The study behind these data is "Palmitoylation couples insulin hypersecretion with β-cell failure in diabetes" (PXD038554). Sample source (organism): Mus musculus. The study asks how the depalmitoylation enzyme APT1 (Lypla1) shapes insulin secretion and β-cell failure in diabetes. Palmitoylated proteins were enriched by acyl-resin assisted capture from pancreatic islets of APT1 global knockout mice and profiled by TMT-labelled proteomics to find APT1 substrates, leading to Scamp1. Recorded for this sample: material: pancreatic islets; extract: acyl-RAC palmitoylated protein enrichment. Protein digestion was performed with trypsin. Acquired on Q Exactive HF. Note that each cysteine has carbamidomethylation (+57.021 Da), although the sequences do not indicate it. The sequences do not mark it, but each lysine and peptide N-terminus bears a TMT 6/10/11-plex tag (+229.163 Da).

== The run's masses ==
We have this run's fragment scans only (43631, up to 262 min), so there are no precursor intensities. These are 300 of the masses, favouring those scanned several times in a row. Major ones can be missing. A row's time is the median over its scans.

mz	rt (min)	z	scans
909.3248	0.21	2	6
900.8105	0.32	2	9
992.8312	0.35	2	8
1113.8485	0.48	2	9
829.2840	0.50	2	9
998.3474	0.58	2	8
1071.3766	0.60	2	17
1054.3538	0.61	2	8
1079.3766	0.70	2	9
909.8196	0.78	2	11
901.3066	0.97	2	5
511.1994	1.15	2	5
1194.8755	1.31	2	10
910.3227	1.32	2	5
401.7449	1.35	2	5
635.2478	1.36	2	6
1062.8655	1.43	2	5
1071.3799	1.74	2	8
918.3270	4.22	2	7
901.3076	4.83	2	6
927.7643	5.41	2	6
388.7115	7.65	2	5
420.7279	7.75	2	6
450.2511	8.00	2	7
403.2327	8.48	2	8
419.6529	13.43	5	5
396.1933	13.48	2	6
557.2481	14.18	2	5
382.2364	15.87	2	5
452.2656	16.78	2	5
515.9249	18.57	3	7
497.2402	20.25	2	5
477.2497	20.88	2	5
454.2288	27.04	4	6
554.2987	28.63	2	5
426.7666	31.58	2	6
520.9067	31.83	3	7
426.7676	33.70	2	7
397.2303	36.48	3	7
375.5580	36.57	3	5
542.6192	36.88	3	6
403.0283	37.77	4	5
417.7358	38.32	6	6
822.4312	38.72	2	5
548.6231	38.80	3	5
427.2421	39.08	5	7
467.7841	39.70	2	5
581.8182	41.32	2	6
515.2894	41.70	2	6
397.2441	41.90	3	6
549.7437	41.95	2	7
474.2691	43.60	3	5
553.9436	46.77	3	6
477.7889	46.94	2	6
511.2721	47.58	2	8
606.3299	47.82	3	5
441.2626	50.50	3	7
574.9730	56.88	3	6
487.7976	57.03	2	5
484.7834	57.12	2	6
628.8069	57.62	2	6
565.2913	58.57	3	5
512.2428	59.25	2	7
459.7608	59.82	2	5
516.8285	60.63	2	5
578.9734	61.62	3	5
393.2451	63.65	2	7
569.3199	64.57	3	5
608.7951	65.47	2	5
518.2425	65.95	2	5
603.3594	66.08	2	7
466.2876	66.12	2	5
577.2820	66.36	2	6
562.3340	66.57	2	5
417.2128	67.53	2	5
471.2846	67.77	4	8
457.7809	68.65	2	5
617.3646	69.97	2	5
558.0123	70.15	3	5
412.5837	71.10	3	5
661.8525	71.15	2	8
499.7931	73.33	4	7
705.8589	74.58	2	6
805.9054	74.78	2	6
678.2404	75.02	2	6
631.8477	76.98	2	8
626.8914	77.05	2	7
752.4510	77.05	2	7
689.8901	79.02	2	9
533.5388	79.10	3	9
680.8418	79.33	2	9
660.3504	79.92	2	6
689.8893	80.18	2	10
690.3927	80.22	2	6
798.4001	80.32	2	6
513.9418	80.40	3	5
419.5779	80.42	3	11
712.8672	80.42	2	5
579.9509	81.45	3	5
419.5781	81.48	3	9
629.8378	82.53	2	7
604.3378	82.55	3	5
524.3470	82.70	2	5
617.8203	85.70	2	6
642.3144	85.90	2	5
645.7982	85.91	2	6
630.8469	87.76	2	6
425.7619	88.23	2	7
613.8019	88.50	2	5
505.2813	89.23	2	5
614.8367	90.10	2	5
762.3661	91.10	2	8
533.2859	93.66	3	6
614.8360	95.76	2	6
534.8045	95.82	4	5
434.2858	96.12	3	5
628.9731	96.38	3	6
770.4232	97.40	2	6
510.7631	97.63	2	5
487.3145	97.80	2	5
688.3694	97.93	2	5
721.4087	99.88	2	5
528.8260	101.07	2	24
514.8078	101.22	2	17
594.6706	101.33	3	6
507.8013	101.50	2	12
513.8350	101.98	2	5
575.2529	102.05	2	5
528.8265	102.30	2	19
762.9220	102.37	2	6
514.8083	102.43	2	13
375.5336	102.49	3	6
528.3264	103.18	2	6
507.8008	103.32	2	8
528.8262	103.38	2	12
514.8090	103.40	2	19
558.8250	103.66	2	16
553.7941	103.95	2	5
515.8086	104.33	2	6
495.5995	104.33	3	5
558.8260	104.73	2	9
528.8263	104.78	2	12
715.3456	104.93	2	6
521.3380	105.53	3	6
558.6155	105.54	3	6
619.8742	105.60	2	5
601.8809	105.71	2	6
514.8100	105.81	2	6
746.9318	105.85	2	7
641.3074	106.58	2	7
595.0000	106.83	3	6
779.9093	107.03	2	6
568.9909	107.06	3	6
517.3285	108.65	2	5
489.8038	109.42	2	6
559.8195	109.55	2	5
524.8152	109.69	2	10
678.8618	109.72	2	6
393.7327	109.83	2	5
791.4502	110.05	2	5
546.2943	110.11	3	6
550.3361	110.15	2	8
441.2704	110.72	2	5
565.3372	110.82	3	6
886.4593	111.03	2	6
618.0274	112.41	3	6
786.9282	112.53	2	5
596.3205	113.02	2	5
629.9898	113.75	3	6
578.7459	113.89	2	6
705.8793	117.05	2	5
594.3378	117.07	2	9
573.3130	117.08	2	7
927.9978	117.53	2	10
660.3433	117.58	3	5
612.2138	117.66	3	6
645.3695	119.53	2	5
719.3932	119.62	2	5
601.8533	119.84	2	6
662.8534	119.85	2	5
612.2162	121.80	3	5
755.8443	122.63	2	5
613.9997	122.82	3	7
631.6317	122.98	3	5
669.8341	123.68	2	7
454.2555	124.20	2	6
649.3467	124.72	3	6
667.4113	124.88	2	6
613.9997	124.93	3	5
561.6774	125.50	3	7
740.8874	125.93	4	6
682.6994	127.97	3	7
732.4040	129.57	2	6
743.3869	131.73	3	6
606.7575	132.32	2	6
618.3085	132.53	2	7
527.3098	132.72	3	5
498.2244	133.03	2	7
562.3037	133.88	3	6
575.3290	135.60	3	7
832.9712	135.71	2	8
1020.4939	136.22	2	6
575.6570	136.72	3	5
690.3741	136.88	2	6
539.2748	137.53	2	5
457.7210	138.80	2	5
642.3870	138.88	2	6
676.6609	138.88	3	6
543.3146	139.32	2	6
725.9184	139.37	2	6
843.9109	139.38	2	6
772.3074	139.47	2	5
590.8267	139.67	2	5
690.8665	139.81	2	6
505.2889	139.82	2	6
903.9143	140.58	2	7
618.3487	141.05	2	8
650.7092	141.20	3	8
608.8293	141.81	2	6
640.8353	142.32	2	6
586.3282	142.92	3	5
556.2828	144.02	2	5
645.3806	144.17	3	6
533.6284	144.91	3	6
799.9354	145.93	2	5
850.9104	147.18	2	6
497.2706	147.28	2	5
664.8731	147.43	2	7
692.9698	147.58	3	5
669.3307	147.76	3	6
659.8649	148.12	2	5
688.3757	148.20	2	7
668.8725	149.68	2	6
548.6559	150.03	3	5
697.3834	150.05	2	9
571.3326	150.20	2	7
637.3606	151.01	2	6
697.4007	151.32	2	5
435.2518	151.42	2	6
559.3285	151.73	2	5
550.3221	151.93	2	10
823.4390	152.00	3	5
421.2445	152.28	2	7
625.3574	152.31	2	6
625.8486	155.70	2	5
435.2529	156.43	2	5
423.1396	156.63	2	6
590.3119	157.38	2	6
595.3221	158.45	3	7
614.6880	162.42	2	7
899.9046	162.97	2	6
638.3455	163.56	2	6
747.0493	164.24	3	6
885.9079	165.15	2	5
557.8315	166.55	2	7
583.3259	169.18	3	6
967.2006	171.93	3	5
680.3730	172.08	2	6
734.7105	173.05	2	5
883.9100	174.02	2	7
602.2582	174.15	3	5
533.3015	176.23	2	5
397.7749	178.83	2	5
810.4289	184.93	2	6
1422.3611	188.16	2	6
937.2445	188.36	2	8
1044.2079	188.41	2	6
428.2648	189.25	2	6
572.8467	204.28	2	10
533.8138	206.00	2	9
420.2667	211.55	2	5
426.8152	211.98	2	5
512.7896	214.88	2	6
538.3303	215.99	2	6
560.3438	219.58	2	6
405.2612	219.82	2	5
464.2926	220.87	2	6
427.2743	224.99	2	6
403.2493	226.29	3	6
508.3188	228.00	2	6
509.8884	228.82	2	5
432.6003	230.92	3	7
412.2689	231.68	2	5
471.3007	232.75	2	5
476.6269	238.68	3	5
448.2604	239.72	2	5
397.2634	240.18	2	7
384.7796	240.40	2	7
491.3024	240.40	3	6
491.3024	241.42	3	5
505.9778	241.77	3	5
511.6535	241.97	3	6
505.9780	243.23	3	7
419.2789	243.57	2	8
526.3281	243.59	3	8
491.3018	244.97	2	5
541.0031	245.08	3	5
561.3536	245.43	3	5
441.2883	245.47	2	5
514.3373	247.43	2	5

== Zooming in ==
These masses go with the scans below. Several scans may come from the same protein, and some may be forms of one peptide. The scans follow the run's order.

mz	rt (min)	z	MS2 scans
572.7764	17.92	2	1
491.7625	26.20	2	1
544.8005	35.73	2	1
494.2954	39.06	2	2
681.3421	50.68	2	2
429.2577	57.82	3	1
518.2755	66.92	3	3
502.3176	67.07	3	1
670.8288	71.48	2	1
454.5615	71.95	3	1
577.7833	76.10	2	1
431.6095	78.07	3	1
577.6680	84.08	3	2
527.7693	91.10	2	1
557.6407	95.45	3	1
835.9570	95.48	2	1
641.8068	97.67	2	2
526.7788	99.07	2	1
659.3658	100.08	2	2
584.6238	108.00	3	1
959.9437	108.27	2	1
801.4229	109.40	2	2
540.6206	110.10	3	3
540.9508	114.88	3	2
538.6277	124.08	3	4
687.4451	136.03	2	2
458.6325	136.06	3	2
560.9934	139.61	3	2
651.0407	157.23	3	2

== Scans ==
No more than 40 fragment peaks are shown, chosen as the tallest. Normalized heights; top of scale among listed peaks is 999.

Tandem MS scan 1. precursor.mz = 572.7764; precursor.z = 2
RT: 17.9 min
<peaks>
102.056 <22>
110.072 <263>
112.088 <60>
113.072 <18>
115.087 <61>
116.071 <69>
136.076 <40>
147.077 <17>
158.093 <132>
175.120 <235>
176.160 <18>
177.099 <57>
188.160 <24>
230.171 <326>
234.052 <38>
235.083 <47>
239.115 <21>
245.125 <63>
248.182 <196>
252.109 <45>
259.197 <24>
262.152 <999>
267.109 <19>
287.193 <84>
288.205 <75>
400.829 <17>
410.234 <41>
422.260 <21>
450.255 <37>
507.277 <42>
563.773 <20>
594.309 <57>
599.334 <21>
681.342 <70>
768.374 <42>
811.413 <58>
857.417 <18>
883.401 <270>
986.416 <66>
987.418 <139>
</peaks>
Possible identities:
* GYGSSSDSR: 0.99
Protein: Selenoprotein K (Selenok, Q9JLJ1)
Assigned peaks: y1 = 175.120, y2 = 262.152, b1 = 287.193, b2 = 450.255, b3 = 507.277, b4 = 594.309, b5 = 681.342, b6 = 768.374, b7 = 883.401, y1-NH3 = 158.093, y2-NH3 = 245.125, a1 = 259.197, a2 = 422.260, p-H2O++ = 563.773, imm(R-NH3) = 112.088, imm(Y) = 136.076, tag ion = 230.171

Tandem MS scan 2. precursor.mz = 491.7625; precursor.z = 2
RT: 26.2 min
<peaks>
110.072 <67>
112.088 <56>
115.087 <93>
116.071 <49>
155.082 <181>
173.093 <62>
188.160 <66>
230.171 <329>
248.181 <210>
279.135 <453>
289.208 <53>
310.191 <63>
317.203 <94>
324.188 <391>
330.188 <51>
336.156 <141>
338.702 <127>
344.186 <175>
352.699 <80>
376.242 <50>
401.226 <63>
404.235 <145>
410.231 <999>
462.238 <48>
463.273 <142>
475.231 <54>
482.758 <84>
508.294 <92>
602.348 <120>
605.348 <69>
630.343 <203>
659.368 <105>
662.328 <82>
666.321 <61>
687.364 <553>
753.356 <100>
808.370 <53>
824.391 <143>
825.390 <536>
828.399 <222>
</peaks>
Possible identities:
* SSSRGPY: 0.95
Assigned peaks: y2 = 279.135, y3 = 336.156, y6 = 666.321, b1 = 317.203, b2 = 404.235, b4++ = 324.188, b5++ = 352.699, b6++ = 401.226, y4-NH3 = 475.231, b4-NH3 = 630.343, b5-NH3 = 687.364, b5-NH3++ = 344.186, a1 = 289.208, a2 = 376.242, a3 = 463.273, p-H2O++ = 482.758, internal-GP = 155.082, imm(R-NH3) = 112.088, tag ion = 230.171

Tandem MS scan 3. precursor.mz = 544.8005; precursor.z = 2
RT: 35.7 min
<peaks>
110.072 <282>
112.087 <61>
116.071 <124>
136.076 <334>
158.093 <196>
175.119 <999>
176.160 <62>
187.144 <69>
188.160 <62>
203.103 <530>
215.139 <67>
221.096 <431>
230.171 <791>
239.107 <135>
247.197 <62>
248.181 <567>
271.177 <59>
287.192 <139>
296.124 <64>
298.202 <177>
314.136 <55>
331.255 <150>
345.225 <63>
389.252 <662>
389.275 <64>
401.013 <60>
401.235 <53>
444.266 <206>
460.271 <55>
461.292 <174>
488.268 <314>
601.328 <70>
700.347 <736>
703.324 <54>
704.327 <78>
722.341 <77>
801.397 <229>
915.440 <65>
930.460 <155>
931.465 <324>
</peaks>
Possible identities:
* GNSPDTLR: 0.99
Protein: Chymotrypsin-like elastase family member 2A (Cela2a, P05208)
Assigned peaks: y1 = 175.119, y3 = 389.252, y5 = 601.328, b1 = 287.192, b2 = 401.235, b3 = 488.268, b5 = 700.347, b6 = 801.397, y1-NH3 = 158.093, y2-NH3 = 271.177, a3 = 460.271, internal-PDT-H2O = 296.124, internal-PDT = 314.136, imm(R-NH3) = 112.087, tag ion = 230.171

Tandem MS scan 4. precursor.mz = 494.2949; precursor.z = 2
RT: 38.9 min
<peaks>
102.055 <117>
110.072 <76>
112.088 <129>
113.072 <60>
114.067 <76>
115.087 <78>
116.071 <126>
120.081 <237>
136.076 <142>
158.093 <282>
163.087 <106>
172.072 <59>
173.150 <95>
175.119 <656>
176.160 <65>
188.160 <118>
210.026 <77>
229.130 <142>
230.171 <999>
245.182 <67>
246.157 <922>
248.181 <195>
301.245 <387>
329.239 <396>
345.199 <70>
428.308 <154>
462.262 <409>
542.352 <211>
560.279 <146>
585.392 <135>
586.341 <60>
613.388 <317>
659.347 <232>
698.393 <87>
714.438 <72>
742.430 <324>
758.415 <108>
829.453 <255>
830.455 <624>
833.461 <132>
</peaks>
Possible identities:
* VVGGAEAR: 0.99
Protein: Chymotrypsin-like elastase family member 1 (Cela1, Q91X79)
Assigned peaks: y1 = 175.119, y2 = 246.157, y6 = 560.279, y7 = 659.347, b1 = 329.239, b2 = 428.308, b4 = 542.352, b5 = 613.388, b6 = 742.430, y1-NH3 = 158.093, y2-NH3 = 229.130, a1 = 301.245, a5 = 585.392, a6 = 714.438, imm(E) = 102.055, imm(R-NH3) = 112.088, tag ion = 230.171

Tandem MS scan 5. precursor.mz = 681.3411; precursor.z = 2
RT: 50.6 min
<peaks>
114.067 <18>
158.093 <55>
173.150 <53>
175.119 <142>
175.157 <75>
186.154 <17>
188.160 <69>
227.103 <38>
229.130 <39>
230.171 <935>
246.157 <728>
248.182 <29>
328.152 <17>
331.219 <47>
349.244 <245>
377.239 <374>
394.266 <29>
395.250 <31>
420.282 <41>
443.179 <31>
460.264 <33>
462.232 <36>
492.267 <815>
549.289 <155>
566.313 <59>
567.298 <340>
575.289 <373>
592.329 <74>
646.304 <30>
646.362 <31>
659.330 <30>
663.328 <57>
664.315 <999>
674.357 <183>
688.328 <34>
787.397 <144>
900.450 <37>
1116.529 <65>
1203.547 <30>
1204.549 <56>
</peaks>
Possible identities:
* TEDVPETDAR: 0.99
Protein: Chymotrypsin-like elastase family member 1 (Cela1, Q91X79)
Assigned peaks: y1 = 175.119, y2 = 246.157, y4 = 462.232, y6 = 688.328, y7 = 787.397, b1 = 331.219, b2 = 460.264, b3 = 575.289, b4 = 674.357, b6 = 900.450, b8 = 1116.529, y1-NH3 = 158.093, y2-NH3 = 229.130, a4 = 646.362, internal-PET = 328.152, internal-PETD = 443.179, tag ion = 230.171

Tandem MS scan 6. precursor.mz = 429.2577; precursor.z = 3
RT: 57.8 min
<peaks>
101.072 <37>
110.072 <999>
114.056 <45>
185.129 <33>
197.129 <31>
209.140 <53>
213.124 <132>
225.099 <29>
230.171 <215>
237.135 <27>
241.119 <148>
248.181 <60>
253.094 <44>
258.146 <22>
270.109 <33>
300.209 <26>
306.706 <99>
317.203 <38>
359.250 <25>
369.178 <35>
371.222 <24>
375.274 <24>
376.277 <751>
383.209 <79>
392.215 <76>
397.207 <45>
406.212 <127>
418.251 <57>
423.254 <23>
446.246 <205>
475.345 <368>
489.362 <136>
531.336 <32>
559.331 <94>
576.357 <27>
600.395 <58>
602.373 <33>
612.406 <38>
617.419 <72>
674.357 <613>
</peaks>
Possible identities:
* SEIDHVK: 0.99
Assigned peaks: y1 = 376.277, y2 = 475.345, y3 = 612.406, y3++ = 306.706, b1 = 317.203, b2 = 446.246, b3 = 559.331, b4 = 674.357, b5++ = 406.212, y1-NH3 = 359.250, b5-H2O++ = 397.207, a2 = 418.251, a3 = 531.336, p-H2O+++ = 423.254, internal-HV-CO = 209.140, internal-DH-CO = 225.099, internal-HV = 237.135, internal-DH = 253.094, imm(H) = 110.072, tag ion = 230.171

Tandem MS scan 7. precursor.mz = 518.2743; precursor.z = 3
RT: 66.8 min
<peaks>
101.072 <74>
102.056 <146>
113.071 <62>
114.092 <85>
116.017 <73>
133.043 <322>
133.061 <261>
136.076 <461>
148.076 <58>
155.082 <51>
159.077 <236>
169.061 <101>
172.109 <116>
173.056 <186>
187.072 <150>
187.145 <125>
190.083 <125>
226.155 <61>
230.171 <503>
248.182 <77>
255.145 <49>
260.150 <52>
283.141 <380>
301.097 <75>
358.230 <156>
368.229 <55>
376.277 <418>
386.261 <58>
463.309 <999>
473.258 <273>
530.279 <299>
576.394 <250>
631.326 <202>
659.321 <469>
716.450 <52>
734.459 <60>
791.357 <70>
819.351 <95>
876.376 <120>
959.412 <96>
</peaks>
Possible identities:
* QDGECGTLSK: 0.99
Assigned peaks: y1 = 376.277, y2 = 463.309, y3 = 576.394, y5 = 734.459, b1 = 358.230, b2 = 473.258, b3 = 530.279, b4 = 659.321, b5 = 819.351, b6 = 876.376, y5-H2O = 716.450, b7-H2O = 959.412, a4 = 631.326, a5 = 791.357, internal-GT = 159.077, internal-GE-H2O = 169.061, internal-DG = 173.056, internal-GE = 187.072, imm(Q) = 101.072, imm(E) = 102.056, imm(C(cam)) = 133.043, tag ion = 230.171

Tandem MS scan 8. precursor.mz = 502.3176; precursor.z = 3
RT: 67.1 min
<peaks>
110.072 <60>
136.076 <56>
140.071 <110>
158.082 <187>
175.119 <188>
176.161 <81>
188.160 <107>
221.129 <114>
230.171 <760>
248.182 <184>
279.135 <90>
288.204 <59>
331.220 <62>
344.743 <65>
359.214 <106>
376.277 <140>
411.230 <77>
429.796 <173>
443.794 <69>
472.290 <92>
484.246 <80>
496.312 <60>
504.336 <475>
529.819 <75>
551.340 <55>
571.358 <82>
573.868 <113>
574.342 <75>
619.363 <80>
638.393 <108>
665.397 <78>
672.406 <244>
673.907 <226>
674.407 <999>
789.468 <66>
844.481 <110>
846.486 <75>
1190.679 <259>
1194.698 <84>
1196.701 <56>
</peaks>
Possible identities:
* EKGLDGAK: 0.99
Assigned peaks: y1 = 376.277, y3 = 504.336, y4 = 619.363, y6 = 789.468, y7++ = 573.868, b1 = 359.214, b4++ = 443.794, b6++ = 529.819, a1 = 331.220, p-H2O+++ = 496.312, tag ion = 230.171

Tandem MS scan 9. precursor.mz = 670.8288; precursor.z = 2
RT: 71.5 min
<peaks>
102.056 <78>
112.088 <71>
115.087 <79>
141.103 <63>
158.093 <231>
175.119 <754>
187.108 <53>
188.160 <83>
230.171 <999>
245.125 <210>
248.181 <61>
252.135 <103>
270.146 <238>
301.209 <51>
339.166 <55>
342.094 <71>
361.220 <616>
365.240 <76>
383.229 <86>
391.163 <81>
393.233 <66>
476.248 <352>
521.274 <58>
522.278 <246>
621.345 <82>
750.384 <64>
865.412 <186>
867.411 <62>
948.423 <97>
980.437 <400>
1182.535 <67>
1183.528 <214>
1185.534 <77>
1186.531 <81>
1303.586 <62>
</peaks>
Possible identities:
* YEVEDDVSR: 0.99
Protein: Chymotrypsin-like elastase family member 2A (Cela2a, P05208)
Assigned peaks: y1 = 175.119, y3 = 361.220, y4 = 476.248, y8 = 948.423, b1 = 393.233, b2 = 522.278, b3 = 621.345, b4 = 750.384, b5 = 865.412, b6 = 980.437, y1-NH3 = 158.093, y2-NH3 = 245.125, a1 = 365.240, internal-VS = 187.108, imm(E) = 102.056, imm(R-NH3) = 112.088, tag ion = 230.171

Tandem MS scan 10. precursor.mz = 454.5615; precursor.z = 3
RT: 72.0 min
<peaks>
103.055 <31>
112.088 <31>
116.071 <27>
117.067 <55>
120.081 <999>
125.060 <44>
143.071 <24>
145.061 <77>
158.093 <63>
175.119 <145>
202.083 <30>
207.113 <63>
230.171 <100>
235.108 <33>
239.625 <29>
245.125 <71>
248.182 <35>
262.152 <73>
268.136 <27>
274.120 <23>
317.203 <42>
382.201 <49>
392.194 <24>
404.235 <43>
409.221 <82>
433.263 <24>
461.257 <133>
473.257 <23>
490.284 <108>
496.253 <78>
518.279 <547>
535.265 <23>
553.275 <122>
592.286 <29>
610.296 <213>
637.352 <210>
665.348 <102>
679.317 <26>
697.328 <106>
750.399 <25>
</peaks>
Possible identities:
* SSGGFSGGSFSR: 0.99
Assigned peaks: y1 = 175.119, y2 = 262.152, y3 = 409.221, y4 = 496.253, y5 = 553.275, y6 = 610.296, y7 = 697.328, b1 = 317.203, b2 = 404.235, b3 = 461.257, b4 = 518.279, b5 = 665.348, y1-NH3 = 158.093, y2-NH3 = 245.125, y3-NH3 = 392.194, y4-H2O++ = 239.625, y5-H2O = 535.265, y5-H2O++ = 268.136, y6-H2O = 592.286, y7-H2O = 679.317, a3 = 433.263, a4 = 490.284, a5 = 637.352, internal-SG-CO = 117.067, internal-SG = 145.061, internal-SGG = 202.083, internal-FS-CO = 207.113, internal-FS = 235.108, imm(R-NH3) = 112.088, imm(F) = 120.081, tag ion = 230.171

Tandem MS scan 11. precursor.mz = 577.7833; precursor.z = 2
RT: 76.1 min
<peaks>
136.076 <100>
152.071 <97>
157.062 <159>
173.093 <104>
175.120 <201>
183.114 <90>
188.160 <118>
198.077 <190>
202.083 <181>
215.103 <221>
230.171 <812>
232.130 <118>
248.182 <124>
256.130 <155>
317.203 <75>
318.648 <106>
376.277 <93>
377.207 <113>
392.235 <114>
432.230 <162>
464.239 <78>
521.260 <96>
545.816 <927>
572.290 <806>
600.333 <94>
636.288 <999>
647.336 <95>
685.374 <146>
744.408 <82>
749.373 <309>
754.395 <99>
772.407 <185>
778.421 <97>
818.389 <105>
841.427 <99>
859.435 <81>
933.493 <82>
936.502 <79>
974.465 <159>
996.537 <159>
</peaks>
Possible identities:
* M[Oxidation]SGDLSSNV: 0.99
Assigned peaks: y2 = 232.130, b1 = 377.207, b2 = 464.239, b3 = 521.260, b4 = 636.288, b5 = 749.373, y2-NH3 = 215.103, b4-CH4SO = 572.290, b5-CH4SO = 685.374, b6-CH4SO = 772.407, b6-H2O = 818.389, b7-CH4SO = 859.435, tag ion = 230.171

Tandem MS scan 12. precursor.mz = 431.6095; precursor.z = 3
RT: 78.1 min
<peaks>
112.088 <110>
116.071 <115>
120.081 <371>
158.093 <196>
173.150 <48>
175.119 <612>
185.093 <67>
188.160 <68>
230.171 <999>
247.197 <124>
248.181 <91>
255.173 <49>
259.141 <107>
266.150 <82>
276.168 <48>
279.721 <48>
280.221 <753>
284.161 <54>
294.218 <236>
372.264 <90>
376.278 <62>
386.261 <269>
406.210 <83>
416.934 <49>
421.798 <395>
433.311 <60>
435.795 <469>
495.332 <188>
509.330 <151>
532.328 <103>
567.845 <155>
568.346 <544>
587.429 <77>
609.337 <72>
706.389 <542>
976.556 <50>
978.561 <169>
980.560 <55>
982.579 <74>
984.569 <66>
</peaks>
Possible identities:
* KPSVFTR: 0.99
Protein: Chymotrypsin-like elastase family member 2A (Cela2a, P05208)
Assigned peaks: y1 = 175.119, y2 = 276.168, y5 = 609.337, y6 = 706.389, b1 = 587.429, b1++ = 294.218, b3++ = 386.261, b4++ = 435.795, b5++ = 509.330, y1-NH3 = 158.093, y2-NH3 = 259.141, y3-NH3 = 406.210, internal-PS = 185.093, internal-PSV-H2O = 266.150, internal-PSV = 284.161, imm(R-NH3) = 112.088, imm(F) = 120.081, tag ion = 230.171

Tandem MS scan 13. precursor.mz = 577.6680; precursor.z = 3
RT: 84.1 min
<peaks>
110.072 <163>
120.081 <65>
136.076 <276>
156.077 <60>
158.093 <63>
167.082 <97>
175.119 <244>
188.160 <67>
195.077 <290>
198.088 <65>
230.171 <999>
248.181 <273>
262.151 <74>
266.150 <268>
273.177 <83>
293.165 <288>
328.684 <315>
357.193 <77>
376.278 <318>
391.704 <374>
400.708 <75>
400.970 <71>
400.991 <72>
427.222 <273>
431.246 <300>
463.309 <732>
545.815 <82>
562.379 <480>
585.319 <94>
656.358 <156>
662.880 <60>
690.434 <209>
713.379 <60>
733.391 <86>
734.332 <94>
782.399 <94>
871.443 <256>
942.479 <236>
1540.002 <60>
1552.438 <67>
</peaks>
Possible identities:
* SNPGAGSAAVQVSK: 0.99
Protein: Chymotrypsin-like elastase family member 2A (Cela2a, P05208)
Assigned peaks: y1 = 376.278, y2 = 463.309, y3 = 562.379, y4 = 690.434, b2 = 431.246, b4 = 585.319, b5 = 656.358, b6 = 713.379, b8 = 871.443, b9 = 942.479, y3-NH3++ = 273.177, b7-H2O = 782.399, tag ion = 230.171

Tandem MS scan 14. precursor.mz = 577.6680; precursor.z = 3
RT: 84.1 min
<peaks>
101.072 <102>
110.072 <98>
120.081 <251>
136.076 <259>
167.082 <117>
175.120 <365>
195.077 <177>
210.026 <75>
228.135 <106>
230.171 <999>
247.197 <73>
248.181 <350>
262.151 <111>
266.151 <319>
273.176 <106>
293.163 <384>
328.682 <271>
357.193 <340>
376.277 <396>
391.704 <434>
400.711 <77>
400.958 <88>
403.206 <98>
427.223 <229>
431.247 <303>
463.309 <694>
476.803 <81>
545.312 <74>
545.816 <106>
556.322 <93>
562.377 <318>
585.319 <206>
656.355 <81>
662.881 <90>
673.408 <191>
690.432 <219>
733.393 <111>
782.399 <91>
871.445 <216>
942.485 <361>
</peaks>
The same precursor as scan 13 and at about the same time. Recurring here: that scan's b4, b5, b8, b9, y1, y2, y3 and y4.
Possible identities:
* SNPGAGSAAVQVSK: 0.99
Protein: Chymotrypsin-like elastase family member 2A (Cela2a, P05208)
Assigned peaks: y1 = 376.277, y2 = 463.309, y3 = 562.377, y4 = 690.432, b2 = 431.247, b4 = 585.319, b5 = 656.355, b8 = 871.445, b9 = 942.485, y3-NH3++ = 273.176, y4-NH3 = 673.408, b7-H2O = 782.399, imm(Q) = 101.072, tag ion = 230.171

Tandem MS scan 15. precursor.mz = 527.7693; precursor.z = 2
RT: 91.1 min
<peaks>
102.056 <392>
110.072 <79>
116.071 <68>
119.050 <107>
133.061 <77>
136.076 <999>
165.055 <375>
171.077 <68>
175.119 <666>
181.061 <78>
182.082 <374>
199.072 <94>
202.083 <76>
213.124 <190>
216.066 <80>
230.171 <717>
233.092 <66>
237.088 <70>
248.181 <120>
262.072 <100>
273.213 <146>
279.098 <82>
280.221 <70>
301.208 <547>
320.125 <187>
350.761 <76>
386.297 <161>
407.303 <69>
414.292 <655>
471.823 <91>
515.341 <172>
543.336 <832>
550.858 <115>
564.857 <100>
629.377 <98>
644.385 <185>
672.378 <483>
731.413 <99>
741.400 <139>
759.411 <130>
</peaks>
Possible identities:
* ALEESNY: 0.99
Assigned peaks: y1 = 182.082, b1 = 301.208, b2 = 414.292, b3 = 543.336, b4 = 672.378, b5 = 759.411, y2-NH3 = 279.098, b5-H2O = 741.400, a1 = 273.213, a2 = 386.297, a3 = 515.341, a4 = 644.385, a5 = 731.413, internal-SN = 202.083, imm(E) = 102.056, imm(Y) = 136.076, tag ion = 230.171

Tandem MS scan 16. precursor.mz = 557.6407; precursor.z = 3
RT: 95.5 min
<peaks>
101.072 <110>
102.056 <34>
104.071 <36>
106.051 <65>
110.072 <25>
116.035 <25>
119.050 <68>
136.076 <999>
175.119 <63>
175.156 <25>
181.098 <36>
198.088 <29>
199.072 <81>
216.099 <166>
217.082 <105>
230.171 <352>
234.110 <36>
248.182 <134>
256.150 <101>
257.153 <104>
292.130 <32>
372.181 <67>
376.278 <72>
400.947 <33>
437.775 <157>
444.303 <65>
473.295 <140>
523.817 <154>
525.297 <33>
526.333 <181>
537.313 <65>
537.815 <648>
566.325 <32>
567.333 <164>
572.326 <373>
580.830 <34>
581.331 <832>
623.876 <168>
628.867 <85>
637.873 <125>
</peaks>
Possible identities:
* SKAEAESLYQS: 0.99
Assigned peaks: y1 = 106.051, y2 = 234.110, b4++ = 437.775, b5++ = 473.295, b6++ = 537.815, b7++ = 581.331, b8++ = 637.873, y2-H2O = 216.099, y2-NH3 = 217.082, b7-H2O++ = 572.326, b8-H2O++ = 628.867, internal-YQ = 292.130, imm(Q) = 101.072, imm(E) = 102.056, imm(Y) = 136.076, tag ion = 230.171

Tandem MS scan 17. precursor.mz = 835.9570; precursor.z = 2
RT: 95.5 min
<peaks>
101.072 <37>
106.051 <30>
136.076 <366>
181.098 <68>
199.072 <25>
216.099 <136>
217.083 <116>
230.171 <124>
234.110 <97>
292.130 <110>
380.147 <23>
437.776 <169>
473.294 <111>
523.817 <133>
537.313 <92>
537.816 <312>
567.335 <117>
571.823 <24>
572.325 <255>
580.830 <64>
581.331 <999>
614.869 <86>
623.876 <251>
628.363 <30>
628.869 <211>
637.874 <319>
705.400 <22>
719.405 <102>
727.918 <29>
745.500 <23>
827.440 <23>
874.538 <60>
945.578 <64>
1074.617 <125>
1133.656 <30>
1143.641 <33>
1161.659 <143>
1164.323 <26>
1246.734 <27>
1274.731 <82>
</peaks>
Same neutral mass as scan 16, at another charge and at about the same time. Recurring here: scan 16's b5++, b6++, b7++, b8++, y1 and y2.
Possible identities:
* SKAEAESLYQS: 0.99
Assigned peaks: y1 = 106.051, y2 = 234.110, b3 = 745.500, b4 = 874.538, b5 = 945.578, b5++ = 473.294, b6 = 1074.617, b6++ = 537.816, b7 = 1161.659, b7++ = 581.331, b8 = 1274.731, b8++ = 637.874, b9++ = 719.405, y2-H2O = 216.099, y2-NH3 = 217.083, y3-NH3 = 380.147, b7-H2O = 1143.641, b7-H2O++ = 572.325, b8-H2O++ = 628.869, a7 = 1133.656, p-NH3++ = 827.440, internal-YQ = 292.130, imm(Q) = 101.072, imm(Y) = 136.076, tag ion = 230.171

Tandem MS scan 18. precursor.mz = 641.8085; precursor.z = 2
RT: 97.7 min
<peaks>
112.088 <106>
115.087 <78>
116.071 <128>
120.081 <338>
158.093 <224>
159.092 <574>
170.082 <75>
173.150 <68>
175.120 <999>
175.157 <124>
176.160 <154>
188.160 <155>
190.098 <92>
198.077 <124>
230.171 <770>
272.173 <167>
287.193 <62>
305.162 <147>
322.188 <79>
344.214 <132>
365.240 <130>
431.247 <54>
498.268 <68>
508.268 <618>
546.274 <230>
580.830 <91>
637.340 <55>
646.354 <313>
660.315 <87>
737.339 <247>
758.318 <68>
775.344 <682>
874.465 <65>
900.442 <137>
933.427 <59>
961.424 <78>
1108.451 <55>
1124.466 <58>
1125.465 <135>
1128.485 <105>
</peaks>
Possible identities:
* NSDNDWFR: 0.99
Protein: Ubiquitin-fold modifier-conjugating enzyme 1 (Ufc1, Q9CR09)
Assigned peaks: y1 = 175.120, y2 = 322.188, y3 = 508.268, y5 = 737.339, b1 = 344.214, b2 = 431.247, b3 = 546.274, b4 = 660.315, b5 = 775.344, b6 = 961.424, y1-NH3 = 158.093, y2-NH3 = 305.162, b5-NH3 = 758.318, a6 = 933.427, imm(R-NH3) = 112.088, imm(F) = 120.081, imm(W) = 159.092, tag ion = 230.171

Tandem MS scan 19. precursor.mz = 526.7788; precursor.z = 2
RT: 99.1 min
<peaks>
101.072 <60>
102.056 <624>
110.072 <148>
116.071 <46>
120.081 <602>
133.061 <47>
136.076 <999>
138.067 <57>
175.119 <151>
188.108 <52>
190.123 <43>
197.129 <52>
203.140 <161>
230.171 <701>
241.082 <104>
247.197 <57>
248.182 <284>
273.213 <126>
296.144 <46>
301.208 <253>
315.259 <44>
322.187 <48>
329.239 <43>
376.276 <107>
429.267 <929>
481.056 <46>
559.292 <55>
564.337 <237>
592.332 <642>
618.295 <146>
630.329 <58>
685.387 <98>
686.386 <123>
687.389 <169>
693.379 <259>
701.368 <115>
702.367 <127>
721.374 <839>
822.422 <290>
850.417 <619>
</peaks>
Possible identities:
* AQYEEIA: 0.45
* AQYEELA: 0.45
I/L variants: identical fragment masses.
Assigned peaks (top candidate): y2 = 203.140, b1 = 301.208, b2 = 429.267, b3 = 592.332, b4 = 721.374, b5 = 850.417, a1 = 273.213, a3 = 564.337, a4 = 693.379, a5 = 822.422, imm(Q) = 101.072, imm(E) = 102.056, imm(Y) = 136.076, tag ion = 230.171

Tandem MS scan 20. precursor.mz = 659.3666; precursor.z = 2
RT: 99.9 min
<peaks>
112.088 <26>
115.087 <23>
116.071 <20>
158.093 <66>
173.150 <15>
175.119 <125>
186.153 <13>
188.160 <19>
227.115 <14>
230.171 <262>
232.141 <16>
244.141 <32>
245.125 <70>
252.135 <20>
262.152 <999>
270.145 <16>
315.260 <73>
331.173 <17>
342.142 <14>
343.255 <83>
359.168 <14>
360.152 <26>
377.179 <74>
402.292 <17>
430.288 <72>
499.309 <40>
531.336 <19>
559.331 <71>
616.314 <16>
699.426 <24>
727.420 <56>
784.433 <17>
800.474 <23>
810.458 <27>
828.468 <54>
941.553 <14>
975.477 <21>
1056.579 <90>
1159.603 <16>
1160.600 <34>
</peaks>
Possible identities:
* ISNGQVLDSR: 0.90
Protein: Selenoprotein K (Selenok, Q9JLJ1)
Assigned peaks: y1 = 175.119, y2 = 262.152, y3 = 377.179, b1 = 343.255, b2 = 430.288, y1-NH3 = 158.093, y2-H2O = 244.141, y2-NH3 = 245.125, y3-H2O = 359.168, y3-NH3 = 360.152, a1 = 315.260, a2 = 402.292, imm(R-NH3) = 112.088, tag ion = 230.171

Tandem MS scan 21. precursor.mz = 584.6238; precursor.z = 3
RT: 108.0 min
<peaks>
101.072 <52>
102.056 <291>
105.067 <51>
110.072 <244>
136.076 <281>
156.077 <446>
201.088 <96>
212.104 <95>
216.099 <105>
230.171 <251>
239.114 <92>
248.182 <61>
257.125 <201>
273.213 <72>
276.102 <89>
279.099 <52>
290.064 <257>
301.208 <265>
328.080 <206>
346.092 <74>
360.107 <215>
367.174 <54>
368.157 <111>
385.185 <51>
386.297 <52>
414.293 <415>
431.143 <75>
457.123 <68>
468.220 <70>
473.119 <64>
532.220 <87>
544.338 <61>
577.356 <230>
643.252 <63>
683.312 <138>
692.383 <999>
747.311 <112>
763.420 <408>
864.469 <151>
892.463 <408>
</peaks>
Possible identities:
* ALYDAELSQM[Oxidation]QTH: 0.99
Assigned peaks: y1 = 156.077, y2 = 257.125, y3 = 385.185, y4 = 532.220, y6 = 747.311, b1 = 301.208, b2 = 414.293, b3 = 577.356, b4 = 692.383, b5 = 763.420, b6 = 892.463, y2-H2O = 239.114, y3-H2O = 367.174, y3-NH3 = 368.157, y4-CH4SO = 468.220, y5-NH3 = 643.252, y6-CH4SO = 683.312, a1 = 273.213, a2 = 386.297, a6 = 864.469, internal-AE = 201.088, internal-SQ = 216.099, internal-QM[Oxidation] = 276.102, internal-YD = 279.099, imm(Q) = 101.072, imm(E) = 102.056, imm(H) = 110.072, imm(Y) = 136.076, tag ion = 230.171

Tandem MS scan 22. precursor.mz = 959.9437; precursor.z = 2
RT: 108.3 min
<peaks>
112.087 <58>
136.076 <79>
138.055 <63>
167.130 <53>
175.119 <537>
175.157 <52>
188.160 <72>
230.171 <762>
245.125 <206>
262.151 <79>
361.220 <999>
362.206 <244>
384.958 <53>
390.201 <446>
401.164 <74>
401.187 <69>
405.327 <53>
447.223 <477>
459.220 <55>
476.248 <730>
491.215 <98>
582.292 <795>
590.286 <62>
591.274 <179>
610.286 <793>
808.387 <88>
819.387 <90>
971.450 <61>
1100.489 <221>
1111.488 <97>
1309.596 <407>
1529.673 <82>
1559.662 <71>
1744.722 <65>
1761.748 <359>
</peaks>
Compared with scan 9, the neutral mass is about 578.23 Da heavier. Recurring here: scan 9's y1, y3 and y4. Moved by the same mass: that scan's b1 to 971.450 (b6 here), b2 to 1100.489 (b7 here).
Possible identities:
* CGYPTYEVEDDVSR: 0.99
Protein: Chymotrypsin-like elastase family member 2A (Cela2a, P05208)
Assigned peaks: y1 = 175.119, y2 = 262.151, y3 = 361.220, y4 = 476.248, y5 = 591.274, y7 = 819.387, y9 = 1111.488, y11 = 1309.596, y13 = 1529.673, b1 = 390.201, b2 = 447.223, b3 = 610.286, b5 = 808.387, b6 = 971.450, b7 = 1100.489, y2-NH3 = 245.125, y4-NH3 = 459.220, y7-H2O++ = 401.187, a1 = 362.206, a3 = 582.292, internal-PTYE = 491.215, internal-PTYEV = 590.286, imm(R-NH3) = 112.087, imm(Y) = 136.076, tag ion = 230.171

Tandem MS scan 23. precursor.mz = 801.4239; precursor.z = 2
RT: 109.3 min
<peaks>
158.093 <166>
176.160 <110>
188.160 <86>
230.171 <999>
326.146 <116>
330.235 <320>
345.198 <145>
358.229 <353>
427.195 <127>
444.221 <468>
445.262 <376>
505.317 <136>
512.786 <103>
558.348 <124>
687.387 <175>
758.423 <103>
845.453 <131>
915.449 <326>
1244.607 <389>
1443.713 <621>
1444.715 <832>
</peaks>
Possible identities:
* QSLEASLAETE[Dehydrated]GR: 0.50
* QSLEASLAET[Dehydrated]EGR: 0.35
These differ only in where the modification sits.
Assigned peaks (top candidate): y4 = 444.221, y9 = 915.449, y12 = 1244.607, b1 = 358.229, b2 = 445.262, b3 = 558.348, b4 = 687.387, b5 = 758.423, b6 = 845.453, y1-NH3 = 158.093, y3-NH3 = 326.146, y4-NH3 = 427.195, a1 = 330.235, tag ion = 230.171

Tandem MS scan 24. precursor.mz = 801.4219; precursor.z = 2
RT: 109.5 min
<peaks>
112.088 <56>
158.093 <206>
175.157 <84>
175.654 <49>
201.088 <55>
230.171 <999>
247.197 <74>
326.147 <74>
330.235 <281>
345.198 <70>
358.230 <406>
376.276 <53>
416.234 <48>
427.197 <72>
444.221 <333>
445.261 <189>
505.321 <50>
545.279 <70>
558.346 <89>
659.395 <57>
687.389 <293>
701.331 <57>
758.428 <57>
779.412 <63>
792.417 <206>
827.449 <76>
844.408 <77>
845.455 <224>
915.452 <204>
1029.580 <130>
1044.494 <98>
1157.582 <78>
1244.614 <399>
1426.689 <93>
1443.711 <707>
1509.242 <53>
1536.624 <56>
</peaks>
Possible identities:
* QSLEASLAETE[Dehydrated]GR: 0.55
* QSLEASLAET[Dehydrated]EGR: 0.30
These differ only in where the modification sits.
Assigned peaks (top candidate): y4 = 444.221, y9 = 915.452, y10 = 1044.494, y11 = 1157.582, y12 = 1244.614, b1 = 358.230, b2 = 445.261, b3 = 558.346, b4 = 687.389, b5 = 758.428, b6 = 845.455, b8 = 1029.580, y1-NH3 = 158.093, y3-NH3 = 326.147, y4-NH3 = 427.197, b6-H2O = 827.449, a1 = 330.235, a4 = 659.395, p-H2O++ = 792.417, internal-EA = 201.088, imm(R-NH3) = 112.088, tag ion = 230.171

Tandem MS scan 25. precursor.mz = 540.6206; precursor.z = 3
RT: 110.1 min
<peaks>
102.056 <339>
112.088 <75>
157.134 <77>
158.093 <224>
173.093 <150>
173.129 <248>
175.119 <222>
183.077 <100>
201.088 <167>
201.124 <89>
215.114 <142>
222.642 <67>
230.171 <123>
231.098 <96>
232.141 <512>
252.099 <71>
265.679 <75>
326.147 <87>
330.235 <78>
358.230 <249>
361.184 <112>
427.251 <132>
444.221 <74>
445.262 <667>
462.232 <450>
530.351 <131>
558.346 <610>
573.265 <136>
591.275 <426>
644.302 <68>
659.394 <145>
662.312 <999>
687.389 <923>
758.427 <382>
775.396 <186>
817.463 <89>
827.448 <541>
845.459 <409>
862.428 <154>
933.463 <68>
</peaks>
Possible identities:
* QSLEASLAETEGR: 0.99
Assigned peaks: y1 = 175.119, y2 = 232.141, y3 = 361.184, y4 = 462.232, y5 = 591.275, y6 = 662.312, y7 = 775.396, y8 = 862.428, y9 = 933.463, b1 = 358.230, b2 = 445.262, b3 = 558.346, b4 = 687.389, b5 = 758.427, b6 = 845.459, y1-NH3 = 158.093, y2-NH3 = 215.114, y4-H2O = 444.221, y5-H2O = 573.265, y6-H2O = 644.302, b2-H2O = 427.251, b6-H2O = 827.448, a1 = 330.235, a3 = 530.351, a4 = 659.394, a6 = 817.463, internal-EA-CO = 173.093, internal-SL-CO = 173.129, internal-EA-H2O = 183.077, internal-EA = 201.088, internal-SL = 201.124, internal-ET = 231.098, imm(E) = 102.056, imm(R-NH3) = 112.088, tag ion = 230.171

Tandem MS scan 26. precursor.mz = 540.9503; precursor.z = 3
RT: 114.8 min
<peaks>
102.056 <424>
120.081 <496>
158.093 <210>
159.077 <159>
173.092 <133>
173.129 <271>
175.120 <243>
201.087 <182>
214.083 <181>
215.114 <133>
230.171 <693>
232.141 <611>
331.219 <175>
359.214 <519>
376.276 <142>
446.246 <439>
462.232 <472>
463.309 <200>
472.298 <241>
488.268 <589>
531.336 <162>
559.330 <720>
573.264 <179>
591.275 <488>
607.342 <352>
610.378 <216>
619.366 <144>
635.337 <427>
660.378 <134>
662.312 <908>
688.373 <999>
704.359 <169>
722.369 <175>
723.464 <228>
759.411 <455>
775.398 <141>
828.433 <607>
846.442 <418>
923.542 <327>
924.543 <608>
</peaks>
Compared with scan 25, the neutral mass is about 0.99 Da heavier. The peaks in common include scan 25's y1, y2, y4, y5, y6 and y7. Moved by the same mass: that scan's b1 to 359.214, b2 to 446.246, b3 to 559.330, b4 to 688.373, b5 to 759.411.
Possible identities:
* Q[Deamidated]SLEASLAETEGR: 0.99
Assigned peaks: y1 = 175.120, y2 = 232.141, y4 = 462.232, y5 = 591.275, y6 = 662.312, y7 = 775.398, b1 = 359.214, b2 = 446.246, b3 = 559.330, b4 = 688.373, b5 = 759.411, b6 = 846.442, y1-NH3 = 158.093, y2-NH3 = 215.114, y5-H2O = 573.264, b6-H2O = 828.433, a1 = 331.219, a3 = 531.336, a4 = 660.378, internal-AS = 159.077, internal-EA-CO = 173.092, internal-EA = 201.087, imm(E) = 102.056, tag ion = 230.171

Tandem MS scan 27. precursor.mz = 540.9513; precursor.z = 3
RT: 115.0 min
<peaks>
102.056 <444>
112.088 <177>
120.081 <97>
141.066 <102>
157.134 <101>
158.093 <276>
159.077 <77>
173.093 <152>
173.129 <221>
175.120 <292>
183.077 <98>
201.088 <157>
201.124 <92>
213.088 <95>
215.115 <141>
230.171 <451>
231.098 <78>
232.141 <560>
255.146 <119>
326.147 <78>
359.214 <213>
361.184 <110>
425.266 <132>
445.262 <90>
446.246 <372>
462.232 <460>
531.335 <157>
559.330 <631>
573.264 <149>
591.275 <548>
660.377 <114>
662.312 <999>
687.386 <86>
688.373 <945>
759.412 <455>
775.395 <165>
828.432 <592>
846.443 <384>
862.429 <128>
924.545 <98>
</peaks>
The same precursor as scan 26 and at about the same time. Recurring here: that scan's b5, b6, y1, y2, y4, y5, y6 and y7.
Possible identities:
* Q[Deamidated]SLEASLAETEGR: 0.99
Assigned peaks: y1 = 175.120, y2 = 232.141, y3 = 361.184, y4 = 462.232, y5 = 591.275, y6 = 662.312, y7 = 775.395, y8 = 862.429, b1 = 359.214, b2 = 446.246, b3 = 559.330, b4 = 688.373, b5 = 759.412, b6 = 846.443, y1-NH3 = 158.093, y2-NH3 = 215.115, y5-H2O = 573.264, b6-H2O = 828.432, a3 = 531.335, a4 = 660.377, internal-AS-H2O = 141.066, internal-AS = 159.077, internal-EA-CO = 173.093, internal-SL-CO = 173.129, internal-EA-H2O = 183.077, internal-EA = 201.088, internal-SL = 201.124, internal-ET-H2O = 213.088, internal-ET = 231.098, imm(E) = 102.056, imm(R-NH3) = 112.088, tag ion = 230.171

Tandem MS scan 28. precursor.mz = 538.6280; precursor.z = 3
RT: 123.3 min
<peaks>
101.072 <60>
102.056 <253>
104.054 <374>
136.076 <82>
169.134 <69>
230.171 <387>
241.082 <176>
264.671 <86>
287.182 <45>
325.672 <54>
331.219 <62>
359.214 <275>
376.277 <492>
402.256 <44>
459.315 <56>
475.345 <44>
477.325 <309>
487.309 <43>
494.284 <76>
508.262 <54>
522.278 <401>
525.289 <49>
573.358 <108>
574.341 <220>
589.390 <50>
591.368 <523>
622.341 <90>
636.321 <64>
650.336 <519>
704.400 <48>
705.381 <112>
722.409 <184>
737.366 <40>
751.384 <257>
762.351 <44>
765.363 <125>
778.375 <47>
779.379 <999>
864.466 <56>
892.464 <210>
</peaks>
Possible identities:
* EYQELMNTK: 0.99
Assigned peaks: y1 = 376.277, y2 = 477.325, y3 = 591.368, y4 = 722.409, b1 = 359.214, b2 = 522.278, b3 = 650.336, b4 = 779.379, b5 = 892.464, y2-H2O = 459.315, y3-H2O = 573.358, y3-NH3 = 574.341, y3-H2O++ = 287.182, y4-H2O = 704.400, y4-NH3 = 705.381, b4-NH3 = 762.351, a1 = 331.219, a2 = 494.284, a3 = 622.341, a4 = 751.384, a5 = 864.466, imm(Q) = 101.072, imm(E) = 102.056, imm(M) = 104.054, imm(Y) = 136.076, tag ion = 230.171

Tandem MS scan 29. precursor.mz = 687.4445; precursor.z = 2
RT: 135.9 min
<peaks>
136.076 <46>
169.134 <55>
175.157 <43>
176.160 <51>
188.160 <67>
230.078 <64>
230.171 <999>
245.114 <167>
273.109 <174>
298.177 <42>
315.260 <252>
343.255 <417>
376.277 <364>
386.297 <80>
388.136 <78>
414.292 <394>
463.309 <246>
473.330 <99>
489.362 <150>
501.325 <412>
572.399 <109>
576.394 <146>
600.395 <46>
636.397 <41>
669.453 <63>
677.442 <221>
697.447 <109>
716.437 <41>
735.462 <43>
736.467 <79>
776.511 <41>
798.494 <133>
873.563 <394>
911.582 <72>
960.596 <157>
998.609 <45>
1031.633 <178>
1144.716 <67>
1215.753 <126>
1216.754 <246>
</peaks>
Possible identities:
* LASPVTLSK: 0.99
Protein: Chymotrypsin-like elastase family member 2A (Cela2a, P05208)
Assigned peaks: y1 = 376.277, y2 = 463.309, y3 = 576.394, y4 = 677.442, y5 = 776.511, y6 = 873.563, y7 = 960.596, y8 = 1031.633, b1 = 343.255, b2 = 414.292, b3 = 501.325, b5 = 697.447, b6 = 798.494, b7 = 911.582, b8 = 998.609, a1 = 315.260, a2 = 386.297, a3 = 473.330, a5 = 669.453, internal-PVT = 298.177, tag ion = 230.171

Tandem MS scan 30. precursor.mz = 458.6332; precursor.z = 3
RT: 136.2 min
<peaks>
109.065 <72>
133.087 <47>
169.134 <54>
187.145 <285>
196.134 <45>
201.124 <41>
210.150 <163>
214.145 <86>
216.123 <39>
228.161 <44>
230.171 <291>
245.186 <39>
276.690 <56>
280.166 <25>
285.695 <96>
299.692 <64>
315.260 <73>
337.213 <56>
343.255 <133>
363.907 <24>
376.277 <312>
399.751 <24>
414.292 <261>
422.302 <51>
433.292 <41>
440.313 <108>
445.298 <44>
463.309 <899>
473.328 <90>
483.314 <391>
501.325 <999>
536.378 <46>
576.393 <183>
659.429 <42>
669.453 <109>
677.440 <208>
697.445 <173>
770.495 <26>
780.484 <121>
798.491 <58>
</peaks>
Same neutral mass as scan 29, in a different charge state and at about the same time. Shared peaks include that scan's b2, b3, b5, b6, y1, y2, y3 and y4.
Possible identities:
* LASPVTLSK: 0.99
Protein: Chymotrypsin-like elastase family member 2A (Cela2a, P05208)
Assigned peaks: y1 = 376.277, y2 = 463.309, y3 = 576.393, y4 = 677.440, b1 = 343.255, b2 = 414.292, b3 = 501.325, b5 = 697.445, b6 = 798.491, y2-H2O = 445.298, y4-H2O = 659.429, b3-H2O = 483.314, b6-H2O = 780.484, a1 = 315.260, a3 = 473.328, a5 = 669.453, a6 = 770.495, internal-VT = 201.124, tag ion = 230.171

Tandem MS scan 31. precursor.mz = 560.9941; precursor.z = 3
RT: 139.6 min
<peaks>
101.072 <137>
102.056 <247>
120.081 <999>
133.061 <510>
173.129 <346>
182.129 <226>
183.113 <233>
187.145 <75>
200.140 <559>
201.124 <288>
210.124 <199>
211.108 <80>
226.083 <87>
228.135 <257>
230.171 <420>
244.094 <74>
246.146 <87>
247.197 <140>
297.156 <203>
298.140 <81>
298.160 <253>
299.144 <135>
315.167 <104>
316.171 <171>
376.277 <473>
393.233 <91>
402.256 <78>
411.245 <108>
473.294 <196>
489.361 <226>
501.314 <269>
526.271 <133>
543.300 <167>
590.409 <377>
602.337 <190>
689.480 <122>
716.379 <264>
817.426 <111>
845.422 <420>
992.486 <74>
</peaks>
Possible identities:
* TAAENEFVTLK: 0.99
Assigned peaks: y1 = 376.277, y2 = 489.361, y3 = 590.409, y4 = 689.480, b2 = 402.256, b3 = 473.294, b4 = 602.337, b5 = 716.379, b6 = 845.422, b7 = 992.486, a6 = 817.426, imm(E) = 102.056, imm(F) = 120.081, tag ion = 230.171

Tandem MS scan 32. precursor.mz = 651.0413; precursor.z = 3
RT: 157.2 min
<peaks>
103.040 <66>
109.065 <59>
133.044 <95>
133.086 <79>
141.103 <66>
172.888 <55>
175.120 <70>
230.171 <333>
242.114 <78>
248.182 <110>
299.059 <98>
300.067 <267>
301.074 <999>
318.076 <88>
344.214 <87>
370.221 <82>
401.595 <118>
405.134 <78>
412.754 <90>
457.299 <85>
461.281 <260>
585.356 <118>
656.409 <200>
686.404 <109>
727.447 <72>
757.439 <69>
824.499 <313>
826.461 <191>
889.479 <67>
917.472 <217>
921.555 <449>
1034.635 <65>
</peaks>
Possible identities:
* NIQTACLPPAGTILPR: 0.99
Protein: Chymotrypsin-like elastase family member 2A (Cela2a, P05208)
Assigned peaks: y1 = 175.120, y6 = 656.409, y7 = 727.447, y8 = 824.499, y8++ = 412.754, y9 = 921.555, y9++ = 461.281, y10 = 1034.635, b1 = 344.214, b2 = 457.299, b3 = 585.356, b4 = 686.404, b5 = 757.439, b6 = 917.472, a6 = 889.479, imm(C(cam)) = 133.044, tag ion = 230.171

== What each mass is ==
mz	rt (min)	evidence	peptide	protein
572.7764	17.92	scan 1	GYGSSSDSR	Selenok
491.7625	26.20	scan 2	SSSRGPY	-
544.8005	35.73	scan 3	GNSPDTLR	Cela2a
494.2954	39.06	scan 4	VVGGAEAR	Cela1
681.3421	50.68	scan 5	TEDVPETDAR	Cela1
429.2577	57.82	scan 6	SEIDHVK	-
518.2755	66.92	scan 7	QDGECGTLSK	-
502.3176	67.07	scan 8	EKGLDGAK	-
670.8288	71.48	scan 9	YEVEDDVSR	Cela2a
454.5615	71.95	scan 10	SSGGFSGGSFSR	-
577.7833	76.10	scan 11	M[Oxidation]SGDLSSNV	-
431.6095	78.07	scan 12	KPSVFTR	Cela2a
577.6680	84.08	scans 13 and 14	SNPGAGSAAVQVSK	Cela2a
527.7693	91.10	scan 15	ALEESNY	-
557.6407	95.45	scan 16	SKAEAESLYQS	-
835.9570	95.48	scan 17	SKAEAESLYQS	-
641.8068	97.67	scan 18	NSDNDWFR	Ufc1
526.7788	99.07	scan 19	AQYEEIA (I or L uncertain)	-
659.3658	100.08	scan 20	ISNGQVLDSR	Selenok
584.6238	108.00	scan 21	ALYDAELSQM[Oxidation]QTH	-
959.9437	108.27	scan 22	CGYPTYEVEDDVSR	Cela2a
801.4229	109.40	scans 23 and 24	QSLEASLAETE[Dehydrated]GR (site uncertain)	-
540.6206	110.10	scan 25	QSLEASLAETEGR	-
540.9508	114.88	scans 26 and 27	Q[Deamidated]SLEASLAETEGR	-
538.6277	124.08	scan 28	EYQELMNTK	-
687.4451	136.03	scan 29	LASPVTLSK	Cela2a
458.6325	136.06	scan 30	LASPVTLSK	Cela2a
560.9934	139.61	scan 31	TAAENEFVTLK	-
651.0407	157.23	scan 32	NIQTACLPPAGTILPR	Cela2a

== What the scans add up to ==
- Scans 1 and 20: 2 peptides of Selenoprotein K (Selenok, Q9JLJ1). These scans cover residues 4-13 and 51-59 of its 94 residues.
- Scans 3, 9, 12, 13, 14, 22, 29, 30 and 32: 7 peptides of Chymotrypsin-like elastase family member 2A (Cela2a, P05208). These scans cover residues 17-30, 93-106, 129-153, 169-176 and 250-256 of its 271 residues.
- Scans 4 and 5: 2 peptides of Chymotrypsin-like elastase family member 1 (Cela1, Q91X79). These scans cover residues 17-34 of its 266 residues.